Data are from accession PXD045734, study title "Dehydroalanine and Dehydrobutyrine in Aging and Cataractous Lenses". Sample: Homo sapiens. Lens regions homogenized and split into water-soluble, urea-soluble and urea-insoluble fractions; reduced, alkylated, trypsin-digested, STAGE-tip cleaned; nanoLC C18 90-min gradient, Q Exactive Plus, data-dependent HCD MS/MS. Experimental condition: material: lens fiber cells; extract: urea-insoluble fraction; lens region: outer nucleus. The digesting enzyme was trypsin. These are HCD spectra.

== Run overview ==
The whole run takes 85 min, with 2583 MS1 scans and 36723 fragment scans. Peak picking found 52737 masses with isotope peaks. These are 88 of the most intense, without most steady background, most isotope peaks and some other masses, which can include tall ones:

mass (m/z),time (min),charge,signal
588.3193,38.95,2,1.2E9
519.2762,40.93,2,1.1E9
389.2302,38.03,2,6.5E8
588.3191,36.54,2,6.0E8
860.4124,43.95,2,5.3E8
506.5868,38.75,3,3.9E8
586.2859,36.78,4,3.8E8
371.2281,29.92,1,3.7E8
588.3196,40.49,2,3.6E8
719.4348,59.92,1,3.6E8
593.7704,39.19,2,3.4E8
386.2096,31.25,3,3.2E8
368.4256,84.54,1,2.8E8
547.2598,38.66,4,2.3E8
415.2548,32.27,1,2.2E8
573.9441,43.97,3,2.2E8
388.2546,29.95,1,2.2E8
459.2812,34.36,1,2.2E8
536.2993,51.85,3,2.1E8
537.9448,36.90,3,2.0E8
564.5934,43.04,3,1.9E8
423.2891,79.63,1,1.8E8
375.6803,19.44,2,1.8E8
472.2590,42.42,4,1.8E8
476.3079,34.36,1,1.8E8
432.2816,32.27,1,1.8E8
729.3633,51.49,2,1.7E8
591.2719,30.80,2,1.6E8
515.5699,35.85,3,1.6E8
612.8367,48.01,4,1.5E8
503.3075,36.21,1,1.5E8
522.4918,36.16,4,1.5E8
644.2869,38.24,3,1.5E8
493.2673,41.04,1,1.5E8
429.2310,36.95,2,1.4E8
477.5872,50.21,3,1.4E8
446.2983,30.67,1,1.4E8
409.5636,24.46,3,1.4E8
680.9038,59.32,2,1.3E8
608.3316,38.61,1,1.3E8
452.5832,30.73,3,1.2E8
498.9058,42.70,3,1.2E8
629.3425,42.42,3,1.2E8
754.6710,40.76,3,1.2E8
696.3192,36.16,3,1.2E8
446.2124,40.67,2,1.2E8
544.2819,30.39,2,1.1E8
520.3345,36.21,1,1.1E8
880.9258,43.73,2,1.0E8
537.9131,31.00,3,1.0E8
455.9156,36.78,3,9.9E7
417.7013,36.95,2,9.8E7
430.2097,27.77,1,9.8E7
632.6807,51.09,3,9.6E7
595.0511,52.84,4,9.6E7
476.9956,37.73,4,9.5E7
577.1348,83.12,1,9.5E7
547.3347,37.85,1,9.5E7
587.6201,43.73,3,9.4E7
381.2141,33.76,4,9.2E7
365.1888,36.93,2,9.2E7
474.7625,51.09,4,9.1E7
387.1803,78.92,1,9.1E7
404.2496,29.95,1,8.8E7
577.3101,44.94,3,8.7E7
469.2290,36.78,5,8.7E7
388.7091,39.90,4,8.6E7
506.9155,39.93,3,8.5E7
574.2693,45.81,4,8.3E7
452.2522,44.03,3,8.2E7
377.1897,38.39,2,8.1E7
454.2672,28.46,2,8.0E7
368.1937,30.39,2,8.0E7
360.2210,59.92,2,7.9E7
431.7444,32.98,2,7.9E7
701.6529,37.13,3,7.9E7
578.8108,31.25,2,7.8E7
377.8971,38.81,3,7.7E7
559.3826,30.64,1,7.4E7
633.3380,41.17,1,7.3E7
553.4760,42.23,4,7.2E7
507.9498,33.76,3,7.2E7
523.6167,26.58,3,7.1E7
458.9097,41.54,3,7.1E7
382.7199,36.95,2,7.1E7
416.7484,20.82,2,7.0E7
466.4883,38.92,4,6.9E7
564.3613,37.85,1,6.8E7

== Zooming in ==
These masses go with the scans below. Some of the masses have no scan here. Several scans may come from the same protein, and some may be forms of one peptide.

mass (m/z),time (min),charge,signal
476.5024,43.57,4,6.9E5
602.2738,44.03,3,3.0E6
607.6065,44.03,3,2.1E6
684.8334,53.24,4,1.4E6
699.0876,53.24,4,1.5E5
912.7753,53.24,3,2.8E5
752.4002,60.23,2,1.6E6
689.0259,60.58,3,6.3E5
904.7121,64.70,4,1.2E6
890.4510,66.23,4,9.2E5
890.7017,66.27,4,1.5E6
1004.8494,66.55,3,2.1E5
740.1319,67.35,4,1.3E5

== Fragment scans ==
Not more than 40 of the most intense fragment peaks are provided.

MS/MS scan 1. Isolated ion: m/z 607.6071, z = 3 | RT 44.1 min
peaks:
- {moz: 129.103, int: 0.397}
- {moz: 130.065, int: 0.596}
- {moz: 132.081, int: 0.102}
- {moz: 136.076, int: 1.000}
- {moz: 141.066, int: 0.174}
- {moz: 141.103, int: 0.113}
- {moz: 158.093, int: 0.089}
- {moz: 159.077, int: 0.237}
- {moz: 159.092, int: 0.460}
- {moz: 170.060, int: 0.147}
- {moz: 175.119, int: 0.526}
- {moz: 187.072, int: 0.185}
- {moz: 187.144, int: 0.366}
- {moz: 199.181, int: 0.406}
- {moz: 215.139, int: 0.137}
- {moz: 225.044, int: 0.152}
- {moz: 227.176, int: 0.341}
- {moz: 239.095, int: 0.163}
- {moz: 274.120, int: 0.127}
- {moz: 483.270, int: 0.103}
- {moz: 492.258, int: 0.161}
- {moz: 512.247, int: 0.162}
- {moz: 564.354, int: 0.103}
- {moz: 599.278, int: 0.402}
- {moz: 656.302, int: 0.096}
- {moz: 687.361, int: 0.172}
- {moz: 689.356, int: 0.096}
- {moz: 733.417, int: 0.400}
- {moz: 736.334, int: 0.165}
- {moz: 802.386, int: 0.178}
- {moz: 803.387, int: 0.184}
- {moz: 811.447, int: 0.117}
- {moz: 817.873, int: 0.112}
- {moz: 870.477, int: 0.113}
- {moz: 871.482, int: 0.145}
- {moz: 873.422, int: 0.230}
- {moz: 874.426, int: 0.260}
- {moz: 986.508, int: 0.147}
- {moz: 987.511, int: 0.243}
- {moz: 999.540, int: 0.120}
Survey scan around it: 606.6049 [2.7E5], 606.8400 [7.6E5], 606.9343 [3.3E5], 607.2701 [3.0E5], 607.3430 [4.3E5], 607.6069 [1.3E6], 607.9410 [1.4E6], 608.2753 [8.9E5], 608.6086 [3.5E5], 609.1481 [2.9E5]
Putative IDs:
1. GEYPRWNTW[Dioxidation]SSSYR, 20%
2. GEYPRW[Dioxidation]NTWSSSYR, 20%
Fragment assignments, taking the likeliest candidate: 136.076 [Y immonium], 158.093 [y1-17], 159.077 [a2], 159.092 [W immonium], 175.119 [y1], 187.072 [b2], 512.247 [y4], 599.278 [y5], 736.334 [y11(2+)], 817.873 [y12(2+)]

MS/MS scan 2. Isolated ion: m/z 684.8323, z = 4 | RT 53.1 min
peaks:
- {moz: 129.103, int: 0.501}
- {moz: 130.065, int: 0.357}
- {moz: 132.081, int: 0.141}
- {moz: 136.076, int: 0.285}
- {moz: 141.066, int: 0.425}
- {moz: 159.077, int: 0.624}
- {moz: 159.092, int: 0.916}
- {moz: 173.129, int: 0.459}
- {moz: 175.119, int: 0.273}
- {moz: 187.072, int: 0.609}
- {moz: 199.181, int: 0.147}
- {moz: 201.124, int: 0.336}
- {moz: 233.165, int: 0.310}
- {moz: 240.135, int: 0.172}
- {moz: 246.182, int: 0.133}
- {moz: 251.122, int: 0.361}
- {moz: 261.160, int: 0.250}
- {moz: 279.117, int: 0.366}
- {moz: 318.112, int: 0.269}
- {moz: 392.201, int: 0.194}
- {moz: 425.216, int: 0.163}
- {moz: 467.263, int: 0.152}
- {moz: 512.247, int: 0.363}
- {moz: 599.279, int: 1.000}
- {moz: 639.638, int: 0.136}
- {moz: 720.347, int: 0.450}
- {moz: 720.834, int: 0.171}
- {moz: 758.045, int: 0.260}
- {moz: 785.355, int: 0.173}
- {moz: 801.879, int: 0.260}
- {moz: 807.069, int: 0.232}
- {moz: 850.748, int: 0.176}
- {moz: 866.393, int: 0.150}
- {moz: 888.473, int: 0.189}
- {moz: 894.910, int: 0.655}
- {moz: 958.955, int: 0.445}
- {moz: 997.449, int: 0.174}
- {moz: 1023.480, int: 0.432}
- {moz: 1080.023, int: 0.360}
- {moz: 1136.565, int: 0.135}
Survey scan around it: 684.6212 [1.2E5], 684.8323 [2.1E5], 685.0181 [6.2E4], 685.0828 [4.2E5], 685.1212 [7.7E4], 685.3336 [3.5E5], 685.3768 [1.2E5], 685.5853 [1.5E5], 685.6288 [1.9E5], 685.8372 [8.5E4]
Putative IDs:
1. GEMFILEKGEYPRWNTWSSSYR, 99%
Fragment assignments: 136.076 [Y immonium], 159.077 [a2], 159.092 [W immonium], 175.119 [y1], 187.072 [b2], 233.165 [int FI-28], 251.122 [int MF-28], 261.160 [int FI], 279.117 [int MF], 318.112 [b3], 392.201 [int MFI], 425.216 [y3], 512.247 [y4], 599.279 [y5], 639.638 [y15(3+)], 720.347 [y11(2+)], 758.045 [y18(3+)], 785.355 [y6], 801.879 [y12(2+)], 807.069 [y19(3+)], 850.748 [y20(3+)], 866.393 [y13(2+)], 894.910 [y14(2+)], 958.955 [y15(2+)], 1023.480 [y16(2+)], 1080.023 [y17(2+)], 1136.565 [y18(2+)]

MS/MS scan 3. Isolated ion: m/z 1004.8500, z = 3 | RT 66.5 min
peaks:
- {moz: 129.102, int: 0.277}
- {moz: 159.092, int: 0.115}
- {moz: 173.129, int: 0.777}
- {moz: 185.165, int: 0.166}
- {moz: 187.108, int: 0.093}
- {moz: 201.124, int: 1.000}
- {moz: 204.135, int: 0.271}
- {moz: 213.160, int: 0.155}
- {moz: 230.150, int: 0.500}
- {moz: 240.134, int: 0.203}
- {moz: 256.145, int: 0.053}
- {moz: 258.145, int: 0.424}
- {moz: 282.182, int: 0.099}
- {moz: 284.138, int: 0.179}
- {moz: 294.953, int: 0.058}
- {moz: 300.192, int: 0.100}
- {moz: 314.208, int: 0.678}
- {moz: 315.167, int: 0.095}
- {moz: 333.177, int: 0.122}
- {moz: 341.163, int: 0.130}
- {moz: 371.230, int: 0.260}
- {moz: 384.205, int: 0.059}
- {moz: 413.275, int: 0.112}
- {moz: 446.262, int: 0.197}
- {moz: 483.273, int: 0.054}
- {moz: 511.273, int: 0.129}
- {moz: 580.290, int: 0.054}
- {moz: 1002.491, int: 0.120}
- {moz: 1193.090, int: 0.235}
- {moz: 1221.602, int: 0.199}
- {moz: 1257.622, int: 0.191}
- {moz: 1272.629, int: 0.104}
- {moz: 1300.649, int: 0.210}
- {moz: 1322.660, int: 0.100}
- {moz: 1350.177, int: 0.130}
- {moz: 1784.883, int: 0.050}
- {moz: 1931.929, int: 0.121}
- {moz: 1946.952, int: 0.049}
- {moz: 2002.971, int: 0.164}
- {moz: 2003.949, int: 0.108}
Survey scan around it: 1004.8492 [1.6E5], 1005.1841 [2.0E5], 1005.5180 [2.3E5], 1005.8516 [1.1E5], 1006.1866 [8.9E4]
Putative IDs:
1. SIIVSAGPWVAFEQSNFRGEMFILEK[Carbamidomethyl], 35%
Fragment assignments: 159.092 [W immonium], 173.129 [a2], 185.165 [int IV-28], 187.108 [y1-17], 201.124 [b2], 204.135 [y1], 213.160 [int IV], 240.134 [int VSA-18], 256.145 [int PW-28], 258.145 [int VSA], 282.182 [int IVS-18], 284.138 [int PW], 300.192 [int IVS], 314.208 [b3], 315.167 [y2-18], 333.177 [y2], 341.163 [int GPW], 371.230 [int IVSA], 413.275 [b4], 446.262 [y3], 1193.090 [y19(2+)], 1221.602 [y20(2+)], 1350.177 [y23(2+)], 1931.929 [y15], 2002.971 [y16]

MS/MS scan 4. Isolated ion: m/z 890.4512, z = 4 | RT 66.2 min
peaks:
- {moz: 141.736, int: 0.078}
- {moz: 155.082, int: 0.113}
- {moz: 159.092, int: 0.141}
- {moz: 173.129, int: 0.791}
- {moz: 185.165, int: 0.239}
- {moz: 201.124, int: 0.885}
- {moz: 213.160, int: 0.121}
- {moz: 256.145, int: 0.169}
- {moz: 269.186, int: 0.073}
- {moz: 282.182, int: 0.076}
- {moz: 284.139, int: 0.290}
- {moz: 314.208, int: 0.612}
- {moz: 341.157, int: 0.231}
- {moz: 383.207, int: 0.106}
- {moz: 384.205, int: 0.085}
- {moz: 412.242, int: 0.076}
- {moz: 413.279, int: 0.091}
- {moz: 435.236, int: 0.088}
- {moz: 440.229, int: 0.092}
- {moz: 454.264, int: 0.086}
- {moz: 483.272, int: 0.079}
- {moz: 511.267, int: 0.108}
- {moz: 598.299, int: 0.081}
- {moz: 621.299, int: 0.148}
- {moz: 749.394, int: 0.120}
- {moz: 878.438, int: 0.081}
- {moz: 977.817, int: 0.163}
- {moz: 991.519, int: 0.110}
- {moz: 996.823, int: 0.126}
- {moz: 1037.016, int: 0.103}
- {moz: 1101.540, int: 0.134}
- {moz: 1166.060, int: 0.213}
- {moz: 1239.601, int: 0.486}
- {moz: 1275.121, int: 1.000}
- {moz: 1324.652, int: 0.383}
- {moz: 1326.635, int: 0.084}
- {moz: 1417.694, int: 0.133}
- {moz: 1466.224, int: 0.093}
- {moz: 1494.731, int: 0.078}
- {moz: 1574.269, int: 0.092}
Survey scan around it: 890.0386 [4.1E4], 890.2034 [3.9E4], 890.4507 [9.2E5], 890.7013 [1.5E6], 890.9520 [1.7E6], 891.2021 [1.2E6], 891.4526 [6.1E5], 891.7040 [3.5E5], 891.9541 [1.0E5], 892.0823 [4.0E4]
Putative IDs:
1. SIIVSAGPWVAFEQ[Deamidated]SNFRGEMFILEKGEYPR, 90%
2. SIIVSAGPWVAFEQSN[Deamidated]FRGEMFILEKGEYPR, 5%
Fragment assignments, taking the likeliest candidate: 155.082 [int GP], 159.092 [W immonium], 173.129 [a2], 185.165 [int IV-28], 201.124 [b2], 213.160 [int IV], 256.145 [int PW-28], 284.139 [int PW], 314.208 [b3], 383.207 [int PWV], 413.279 [b4], 435.236 [y3], 440.229 [int GPWV], 621.299 [y5], 749.394 [y6], 878.438 [y7], 977.817 [y24(3+)], 991.519 [y8], 996.823 [y25(3+)], 1037.016 [y17(2+)], 1101.540 [y18(2+)], 1166.060 [y19(2+)], 1239.601 [y20(2+)], 1275.121 [y21(2+)], 1324.652 [y22(2+)], 1417.694 [y23(2+)], 1466.224 [y24(2+)], 1494.731 [y25(2+)]

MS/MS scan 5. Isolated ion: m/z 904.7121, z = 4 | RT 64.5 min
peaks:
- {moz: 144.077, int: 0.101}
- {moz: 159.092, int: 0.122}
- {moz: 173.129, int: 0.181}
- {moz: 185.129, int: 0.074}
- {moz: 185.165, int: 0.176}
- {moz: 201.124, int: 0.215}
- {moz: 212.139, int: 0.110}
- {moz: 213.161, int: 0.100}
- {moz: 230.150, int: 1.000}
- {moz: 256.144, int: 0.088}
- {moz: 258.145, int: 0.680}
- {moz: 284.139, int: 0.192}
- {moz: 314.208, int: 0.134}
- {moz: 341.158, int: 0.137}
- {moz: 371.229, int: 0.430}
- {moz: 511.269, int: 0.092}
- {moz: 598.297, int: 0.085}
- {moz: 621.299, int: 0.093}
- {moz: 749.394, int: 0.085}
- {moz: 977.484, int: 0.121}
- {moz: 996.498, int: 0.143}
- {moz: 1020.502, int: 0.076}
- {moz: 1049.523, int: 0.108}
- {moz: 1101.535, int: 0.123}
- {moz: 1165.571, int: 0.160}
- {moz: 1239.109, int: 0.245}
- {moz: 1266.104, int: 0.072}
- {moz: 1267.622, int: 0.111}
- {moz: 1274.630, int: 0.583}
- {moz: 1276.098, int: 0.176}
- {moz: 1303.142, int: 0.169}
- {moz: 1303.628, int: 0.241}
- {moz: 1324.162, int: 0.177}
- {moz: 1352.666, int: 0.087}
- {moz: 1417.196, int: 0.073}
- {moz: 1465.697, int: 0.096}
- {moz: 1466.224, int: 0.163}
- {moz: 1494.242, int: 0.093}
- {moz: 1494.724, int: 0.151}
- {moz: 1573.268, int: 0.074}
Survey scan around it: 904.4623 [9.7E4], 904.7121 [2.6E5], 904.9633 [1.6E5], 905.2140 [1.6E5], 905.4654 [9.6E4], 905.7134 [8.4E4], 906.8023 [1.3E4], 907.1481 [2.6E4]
Putative IDs: unidentified

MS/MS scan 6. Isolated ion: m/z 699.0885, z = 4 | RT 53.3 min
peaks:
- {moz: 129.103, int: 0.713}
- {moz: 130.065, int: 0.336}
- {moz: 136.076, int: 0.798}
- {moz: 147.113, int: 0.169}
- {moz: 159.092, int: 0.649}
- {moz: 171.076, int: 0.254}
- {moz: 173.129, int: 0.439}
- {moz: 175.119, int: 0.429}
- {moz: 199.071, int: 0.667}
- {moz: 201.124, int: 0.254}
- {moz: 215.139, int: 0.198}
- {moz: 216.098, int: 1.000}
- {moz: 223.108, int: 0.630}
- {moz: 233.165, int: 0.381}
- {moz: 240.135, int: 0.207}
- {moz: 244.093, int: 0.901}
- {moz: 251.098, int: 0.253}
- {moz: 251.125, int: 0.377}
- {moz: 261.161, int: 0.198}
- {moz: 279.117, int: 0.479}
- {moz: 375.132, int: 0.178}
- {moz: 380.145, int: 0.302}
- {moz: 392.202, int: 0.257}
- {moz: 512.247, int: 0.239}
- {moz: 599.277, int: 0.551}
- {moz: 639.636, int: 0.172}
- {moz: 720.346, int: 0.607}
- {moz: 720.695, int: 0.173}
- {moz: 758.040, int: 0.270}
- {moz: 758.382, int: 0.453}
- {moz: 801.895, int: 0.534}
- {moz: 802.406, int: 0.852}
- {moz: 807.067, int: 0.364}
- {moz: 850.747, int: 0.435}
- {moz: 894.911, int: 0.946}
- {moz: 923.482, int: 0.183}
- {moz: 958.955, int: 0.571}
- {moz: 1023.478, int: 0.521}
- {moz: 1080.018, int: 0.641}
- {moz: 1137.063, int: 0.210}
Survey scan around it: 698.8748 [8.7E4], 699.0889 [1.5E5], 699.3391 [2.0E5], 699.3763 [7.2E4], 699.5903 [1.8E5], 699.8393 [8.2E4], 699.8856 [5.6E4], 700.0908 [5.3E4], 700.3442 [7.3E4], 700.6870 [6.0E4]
Putative IDs:
1. [Carbamidomethyl]-GEMFILEKGEYPRWNTWSSSYR, 45%
2. GE[Carbamidomethyl]MFILEKGEYPRWNTWSSSYR, 25%
Fragment assignments, taking the likeliest candidate: 136.076 [Y immonium], 159.092 [W immonium], 175.119 [y1], 216.098 [a2], 233.165 [int FI-28], 244.093 [b2], 261.161 [int FI], 279.117 [int MF], 375.132 [b3], 392.202 [int MFI], 512.247 [y4], 599.277 [y5], 639.636 [y15(3+)], 720.346 [y11(2+)], 758.040 [y18(3+)], 807.067 [y19(3+)], 850.747 [y20(3+)], 894.911 [y14(2+)], 958.955 [y15(2+)], 1023.478 [y16(2+)], 1080.018 [y17(2+)]

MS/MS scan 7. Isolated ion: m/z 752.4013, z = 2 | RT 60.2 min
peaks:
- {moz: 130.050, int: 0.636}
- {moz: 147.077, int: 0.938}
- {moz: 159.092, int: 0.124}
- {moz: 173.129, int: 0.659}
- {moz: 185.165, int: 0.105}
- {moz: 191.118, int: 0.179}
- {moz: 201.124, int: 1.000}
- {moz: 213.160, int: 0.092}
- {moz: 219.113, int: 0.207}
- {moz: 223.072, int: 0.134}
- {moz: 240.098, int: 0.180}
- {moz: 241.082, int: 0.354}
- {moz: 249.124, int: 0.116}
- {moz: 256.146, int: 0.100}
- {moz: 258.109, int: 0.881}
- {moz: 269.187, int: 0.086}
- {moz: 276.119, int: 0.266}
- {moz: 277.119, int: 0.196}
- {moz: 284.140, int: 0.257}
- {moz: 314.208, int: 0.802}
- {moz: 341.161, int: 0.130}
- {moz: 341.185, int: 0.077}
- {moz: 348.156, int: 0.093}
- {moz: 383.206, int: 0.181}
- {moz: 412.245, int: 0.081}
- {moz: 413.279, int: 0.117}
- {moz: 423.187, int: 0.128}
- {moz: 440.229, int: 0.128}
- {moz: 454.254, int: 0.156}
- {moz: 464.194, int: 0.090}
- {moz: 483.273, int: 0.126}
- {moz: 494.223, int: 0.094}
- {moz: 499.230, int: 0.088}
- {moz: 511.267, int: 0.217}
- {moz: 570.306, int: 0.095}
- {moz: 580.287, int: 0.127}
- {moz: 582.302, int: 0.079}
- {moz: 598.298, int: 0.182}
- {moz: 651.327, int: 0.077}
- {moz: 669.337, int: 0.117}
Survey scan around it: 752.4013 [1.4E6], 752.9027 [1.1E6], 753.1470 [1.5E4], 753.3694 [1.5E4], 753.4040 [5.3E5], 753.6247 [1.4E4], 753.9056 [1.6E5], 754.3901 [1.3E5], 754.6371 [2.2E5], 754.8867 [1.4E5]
Compared with scan 4, the neutral mass is about 2054.99 Da lighter. Shared peaks include scan 4's b2, b3 and b4.
Putative IDs:
1. SIIVSAGPWVAFEQ, 99%
Fragment assignments: 130.050 [y1-17], 147.077 [y1], 159.092 [W immonium], 173.129 [a2], 185.165 [int IV-28], 191.118 [int AF-28], 201.124 [b2], 213.160 [int IV], 219.113 [int AF], 249.124 [int FE-28], 256.146 [int PW-28], 258.109 [y2-18], 276.119 [y2], 277.119 [int FE], 284.140 [int PW], 314.208 [b3], 341.161 [int GPW], 348.156 [int AFE], 383.206 [int PWV], 413.279 [b4], 423.187 [y3], 440.229 [int GPWV], 494.223 [y4]

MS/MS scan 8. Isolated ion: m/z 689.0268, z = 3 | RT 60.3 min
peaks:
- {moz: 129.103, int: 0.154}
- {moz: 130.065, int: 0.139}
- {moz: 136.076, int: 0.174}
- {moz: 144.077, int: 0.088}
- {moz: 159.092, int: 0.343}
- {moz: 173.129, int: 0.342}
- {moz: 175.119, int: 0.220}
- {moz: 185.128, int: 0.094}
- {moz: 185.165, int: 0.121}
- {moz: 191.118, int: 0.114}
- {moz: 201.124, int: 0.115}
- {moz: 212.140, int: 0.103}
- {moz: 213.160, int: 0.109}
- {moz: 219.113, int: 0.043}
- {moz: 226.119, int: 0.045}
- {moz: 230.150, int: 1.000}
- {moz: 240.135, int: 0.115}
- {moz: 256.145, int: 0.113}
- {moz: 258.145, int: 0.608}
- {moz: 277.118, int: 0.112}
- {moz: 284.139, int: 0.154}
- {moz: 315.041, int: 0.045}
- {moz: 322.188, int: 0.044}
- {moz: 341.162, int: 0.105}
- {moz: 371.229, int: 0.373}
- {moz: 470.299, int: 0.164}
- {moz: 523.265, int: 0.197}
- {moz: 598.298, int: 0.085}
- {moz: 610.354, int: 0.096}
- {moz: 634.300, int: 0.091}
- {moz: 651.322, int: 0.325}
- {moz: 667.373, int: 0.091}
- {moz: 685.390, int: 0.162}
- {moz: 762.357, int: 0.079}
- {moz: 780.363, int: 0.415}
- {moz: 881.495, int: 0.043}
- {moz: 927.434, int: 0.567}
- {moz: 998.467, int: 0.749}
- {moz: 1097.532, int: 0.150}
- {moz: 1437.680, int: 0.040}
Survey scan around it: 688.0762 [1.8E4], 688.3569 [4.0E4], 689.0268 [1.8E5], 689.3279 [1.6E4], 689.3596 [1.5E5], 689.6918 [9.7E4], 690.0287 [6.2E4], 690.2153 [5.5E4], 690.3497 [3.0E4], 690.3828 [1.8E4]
Putative IDs:
1. [Carbamidomethyl]-SIIVSAGPWVAFEQSNFR, 75%
Fragment assignments: 159.092 [W immonium], 175.119 [y1], 185.165 [int IV-28], 191.118 [int AF-28], 213.160 [int IV], 219.113 [int AF], 226.119 [int AGP], 230.150 [a2], 240.135 [b2-18], 256.145 [int PW-28], 258.145 [b2], 277.118 [int FE], 284.139 [int PW], 322.188 [y2], 341.162 [int GPW], 371.229 [b3], 470.299 [b4], 523.265 [y4], 610.354 [b6-18], 634.300 [y5-17], 651.322 [y5], 667.373 [b7-18], 685.390 [b7], 762.357 [y6-18], 780.363 [y6], 927.434 [y7], 998.467 [y8], 1097.532 [y9], 1437.680 [y12]

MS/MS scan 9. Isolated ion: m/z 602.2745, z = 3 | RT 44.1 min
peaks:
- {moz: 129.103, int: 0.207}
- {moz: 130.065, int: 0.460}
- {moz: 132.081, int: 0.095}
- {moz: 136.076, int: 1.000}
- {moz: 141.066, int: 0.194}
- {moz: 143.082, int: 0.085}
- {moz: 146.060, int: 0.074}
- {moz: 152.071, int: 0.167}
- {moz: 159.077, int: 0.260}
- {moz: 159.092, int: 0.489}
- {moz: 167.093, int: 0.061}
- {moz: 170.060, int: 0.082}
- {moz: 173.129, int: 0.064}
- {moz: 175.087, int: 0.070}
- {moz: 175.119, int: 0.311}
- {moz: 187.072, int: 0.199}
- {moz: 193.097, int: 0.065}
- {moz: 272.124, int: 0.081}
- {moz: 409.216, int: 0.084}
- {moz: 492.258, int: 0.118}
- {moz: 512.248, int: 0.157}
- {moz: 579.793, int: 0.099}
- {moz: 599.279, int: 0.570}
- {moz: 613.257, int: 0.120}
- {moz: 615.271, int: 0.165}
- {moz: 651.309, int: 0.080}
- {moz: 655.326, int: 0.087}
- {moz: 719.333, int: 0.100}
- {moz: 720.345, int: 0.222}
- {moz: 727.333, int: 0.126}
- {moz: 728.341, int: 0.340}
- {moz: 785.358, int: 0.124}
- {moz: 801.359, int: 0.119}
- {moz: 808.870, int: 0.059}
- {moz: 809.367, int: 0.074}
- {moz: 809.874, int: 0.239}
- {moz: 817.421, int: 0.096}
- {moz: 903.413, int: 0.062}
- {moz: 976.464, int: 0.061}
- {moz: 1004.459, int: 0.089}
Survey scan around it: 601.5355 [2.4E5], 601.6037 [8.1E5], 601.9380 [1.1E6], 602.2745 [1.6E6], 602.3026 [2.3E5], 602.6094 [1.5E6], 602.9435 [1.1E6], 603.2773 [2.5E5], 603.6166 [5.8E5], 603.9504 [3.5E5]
Against scan 2, the neutral mass is about 931.50 Da lighter. Recurring here: that scan's b2, y1, y4 and y5.
Putative IDs:
1. GEYPRWNTW[Oxidation]SSSYR, 70%
Fragment assignments: 136.076 [Y immonium], 159.077 [a2], 159.092 [W immonium], 175.119 [y1], 187.072 [b2], 512.248 [y4], 599.279 [y5], 719.333 [y11-18(2+)], 728.341 [y11(2+)], 801.359 [y6], 809.874 [y12(2+)], 903.413 [b7], 976.464 [a8], 1004.459 [b8]

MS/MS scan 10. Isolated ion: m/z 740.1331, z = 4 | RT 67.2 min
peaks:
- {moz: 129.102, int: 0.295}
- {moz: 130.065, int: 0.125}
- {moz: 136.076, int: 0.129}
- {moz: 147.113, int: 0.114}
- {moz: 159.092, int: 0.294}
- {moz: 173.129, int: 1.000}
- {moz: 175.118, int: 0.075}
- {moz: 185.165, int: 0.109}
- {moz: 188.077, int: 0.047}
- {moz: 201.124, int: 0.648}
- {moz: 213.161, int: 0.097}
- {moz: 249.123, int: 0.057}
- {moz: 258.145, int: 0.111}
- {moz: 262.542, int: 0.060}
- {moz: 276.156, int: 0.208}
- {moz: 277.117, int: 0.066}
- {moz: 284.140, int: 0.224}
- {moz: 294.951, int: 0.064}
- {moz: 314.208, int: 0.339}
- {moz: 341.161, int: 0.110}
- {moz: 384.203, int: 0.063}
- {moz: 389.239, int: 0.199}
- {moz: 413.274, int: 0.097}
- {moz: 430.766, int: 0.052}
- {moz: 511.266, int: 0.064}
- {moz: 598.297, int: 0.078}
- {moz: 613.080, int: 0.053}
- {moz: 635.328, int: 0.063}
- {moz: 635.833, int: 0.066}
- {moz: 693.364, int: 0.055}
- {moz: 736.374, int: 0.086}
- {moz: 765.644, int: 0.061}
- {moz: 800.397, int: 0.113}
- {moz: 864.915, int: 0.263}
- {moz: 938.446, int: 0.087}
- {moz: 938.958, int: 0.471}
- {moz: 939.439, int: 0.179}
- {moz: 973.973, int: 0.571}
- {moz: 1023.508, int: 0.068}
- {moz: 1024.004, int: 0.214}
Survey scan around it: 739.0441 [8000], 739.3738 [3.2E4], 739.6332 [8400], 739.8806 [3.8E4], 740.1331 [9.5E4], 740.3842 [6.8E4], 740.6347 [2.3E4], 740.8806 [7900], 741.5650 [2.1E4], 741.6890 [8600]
Putative IDs:
1. SIIVSAGPWVAFEQSN[Deamidated]FRGEMFILEK as its M+1 isotope, 85%
Fragment assignments: 129.102 [y1-18], 147.113 [y1], 159.092 [W immonium], 173.129 [a2], 185.165 [int IV-28], 201.124 [b2], 213.161 [int IV], 249.123 [int FE-28], 258.145 [y2-18], 276.156 [y2], 277.117 [int FE], 284.140 [int PW], 314.208 [b3], 341.161 [int GPW], 389.239 [y3], 413.274 [b4], 635.328 [y10(2+)], 635.833 [y10(2+) 13C], 736.374 [y12(2+)], 800.397 [y13(2+)], 864.915 [y14(2+)], 938.446 [y15(2+)], 973.973 [y16(2+)], 1023.508 [y17(2+)], 1024.004 [y17(2+) 13C]

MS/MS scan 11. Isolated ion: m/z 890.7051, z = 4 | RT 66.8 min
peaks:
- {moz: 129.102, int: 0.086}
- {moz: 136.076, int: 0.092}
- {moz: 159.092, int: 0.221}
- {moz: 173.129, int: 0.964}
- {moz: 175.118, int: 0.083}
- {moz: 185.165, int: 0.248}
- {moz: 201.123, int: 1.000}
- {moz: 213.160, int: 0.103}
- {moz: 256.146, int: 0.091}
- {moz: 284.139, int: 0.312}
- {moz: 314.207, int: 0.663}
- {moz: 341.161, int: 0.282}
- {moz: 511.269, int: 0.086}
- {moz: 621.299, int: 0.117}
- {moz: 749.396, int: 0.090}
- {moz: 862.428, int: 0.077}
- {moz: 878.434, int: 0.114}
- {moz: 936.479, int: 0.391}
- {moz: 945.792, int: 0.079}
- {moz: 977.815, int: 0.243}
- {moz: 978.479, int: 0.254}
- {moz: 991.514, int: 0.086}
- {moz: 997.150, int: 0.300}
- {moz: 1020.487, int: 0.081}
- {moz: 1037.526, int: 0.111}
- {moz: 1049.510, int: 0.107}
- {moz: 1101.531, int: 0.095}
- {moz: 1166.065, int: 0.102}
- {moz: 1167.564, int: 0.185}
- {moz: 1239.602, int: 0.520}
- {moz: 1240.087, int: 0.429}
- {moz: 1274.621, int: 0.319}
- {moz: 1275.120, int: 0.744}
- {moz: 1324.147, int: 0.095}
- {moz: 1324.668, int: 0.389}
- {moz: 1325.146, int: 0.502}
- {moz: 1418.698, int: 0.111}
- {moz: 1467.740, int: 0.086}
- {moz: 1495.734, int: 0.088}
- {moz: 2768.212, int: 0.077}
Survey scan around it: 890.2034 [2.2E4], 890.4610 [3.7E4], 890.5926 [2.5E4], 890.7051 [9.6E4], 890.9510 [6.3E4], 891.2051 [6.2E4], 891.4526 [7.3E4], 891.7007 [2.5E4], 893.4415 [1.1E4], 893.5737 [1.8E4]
Putative IDs:
1. SIIVSAGPWVAFEQSN[Deamidated]FRGEMFILEKGEYPR as its M+1 isotope, 85%
Fragment assignments: 136.076 [Y immonium], 159.092 [W immonium], 173.129 [a2], 175.118 [y1], 185.165 [int IV-28], 201.123 [b2], 213.160 [int IV], 256.146 [int PW-28], 284.139 [int PW], 314.207 [b3], 341.161 [int GPW], 621.299 [y5], 749.396 [y6], 878.434 [y7], 936.479 [y15(2+)], 977.815 [y24(3+)], 991.514 [y8], 1020.487 [y26(3+)], 1037.526 [y17(2+)], 1049.510 [y27(3+)], 1101.531 [y18(2+)], 1166.065 [y19(2+)], 1239.602 [y20(2+)], 1275.120 [y21(2+)], 1324.668 [y22(2+)], 1467.740 [b14-18]

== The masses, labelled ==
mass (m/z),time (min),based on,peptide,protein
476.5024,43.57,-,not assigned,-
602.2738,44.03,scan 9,GEYPRWNTW[Oxidation]SSSYR (uncertain),"CRYBB1, if the peptide is right"
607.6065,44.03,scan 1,GEYPRWNTW[Dioxidation]SSSYR (only a guess),"CRYBB1, if the peptide is right"
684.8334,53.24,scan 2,GEMFILEKGEYPRWNTWSSSYR,CRYBB1
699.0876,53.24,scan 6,[Carbamidomethyl]-GEMFILEKGEYPRWNTWSSSYR (only a guess),"CRYBB1, if the peptide is right"
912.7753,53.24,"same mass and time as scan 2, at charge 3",GEMFILEKGEYPRWNTWSSSYR,CRYBB1
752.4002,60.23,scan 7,SIIVSAGPWVAFEQ,CRYBB1
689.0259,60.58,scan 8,[Carbamidomethyl]-SIIVSAGPWVAFEQSNFR (uncertain),"CRYBB1, if the peptide is right"
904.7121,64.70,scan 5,not assigned,-
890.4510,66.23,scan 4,SIIVSAGPWVAFEQ[Deamidated]SNFRGEMFILEKGEYPR (site uncertain),CRYBB1
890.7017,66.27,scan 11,SIIVSAGPWVAFEQSN[Deamidated]FRGEMFILEKGEYPR as its M+1 isotope,CRYBB1
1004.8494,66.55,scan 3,SIIVSAGPWVAFEQSNFRGEMFILEK[Carbamidomethyl] (only a guess),"CRYBB1, if the peptide is right"
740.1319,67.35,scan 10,SIIVSAGPWVAFEQSN[Deamidated]FRGEMFILEK as its M+1 isotope,CRYBB1

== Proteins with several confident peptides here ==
- Scans 2, 4, 7, 10 and 11: 4 peptides of Beta-crystallin B1 (CRYBB1, P53674). These scans cover residues 93-132 of its 252 residues. Scans 1, 3, 6, 8 and 9 may belong here too.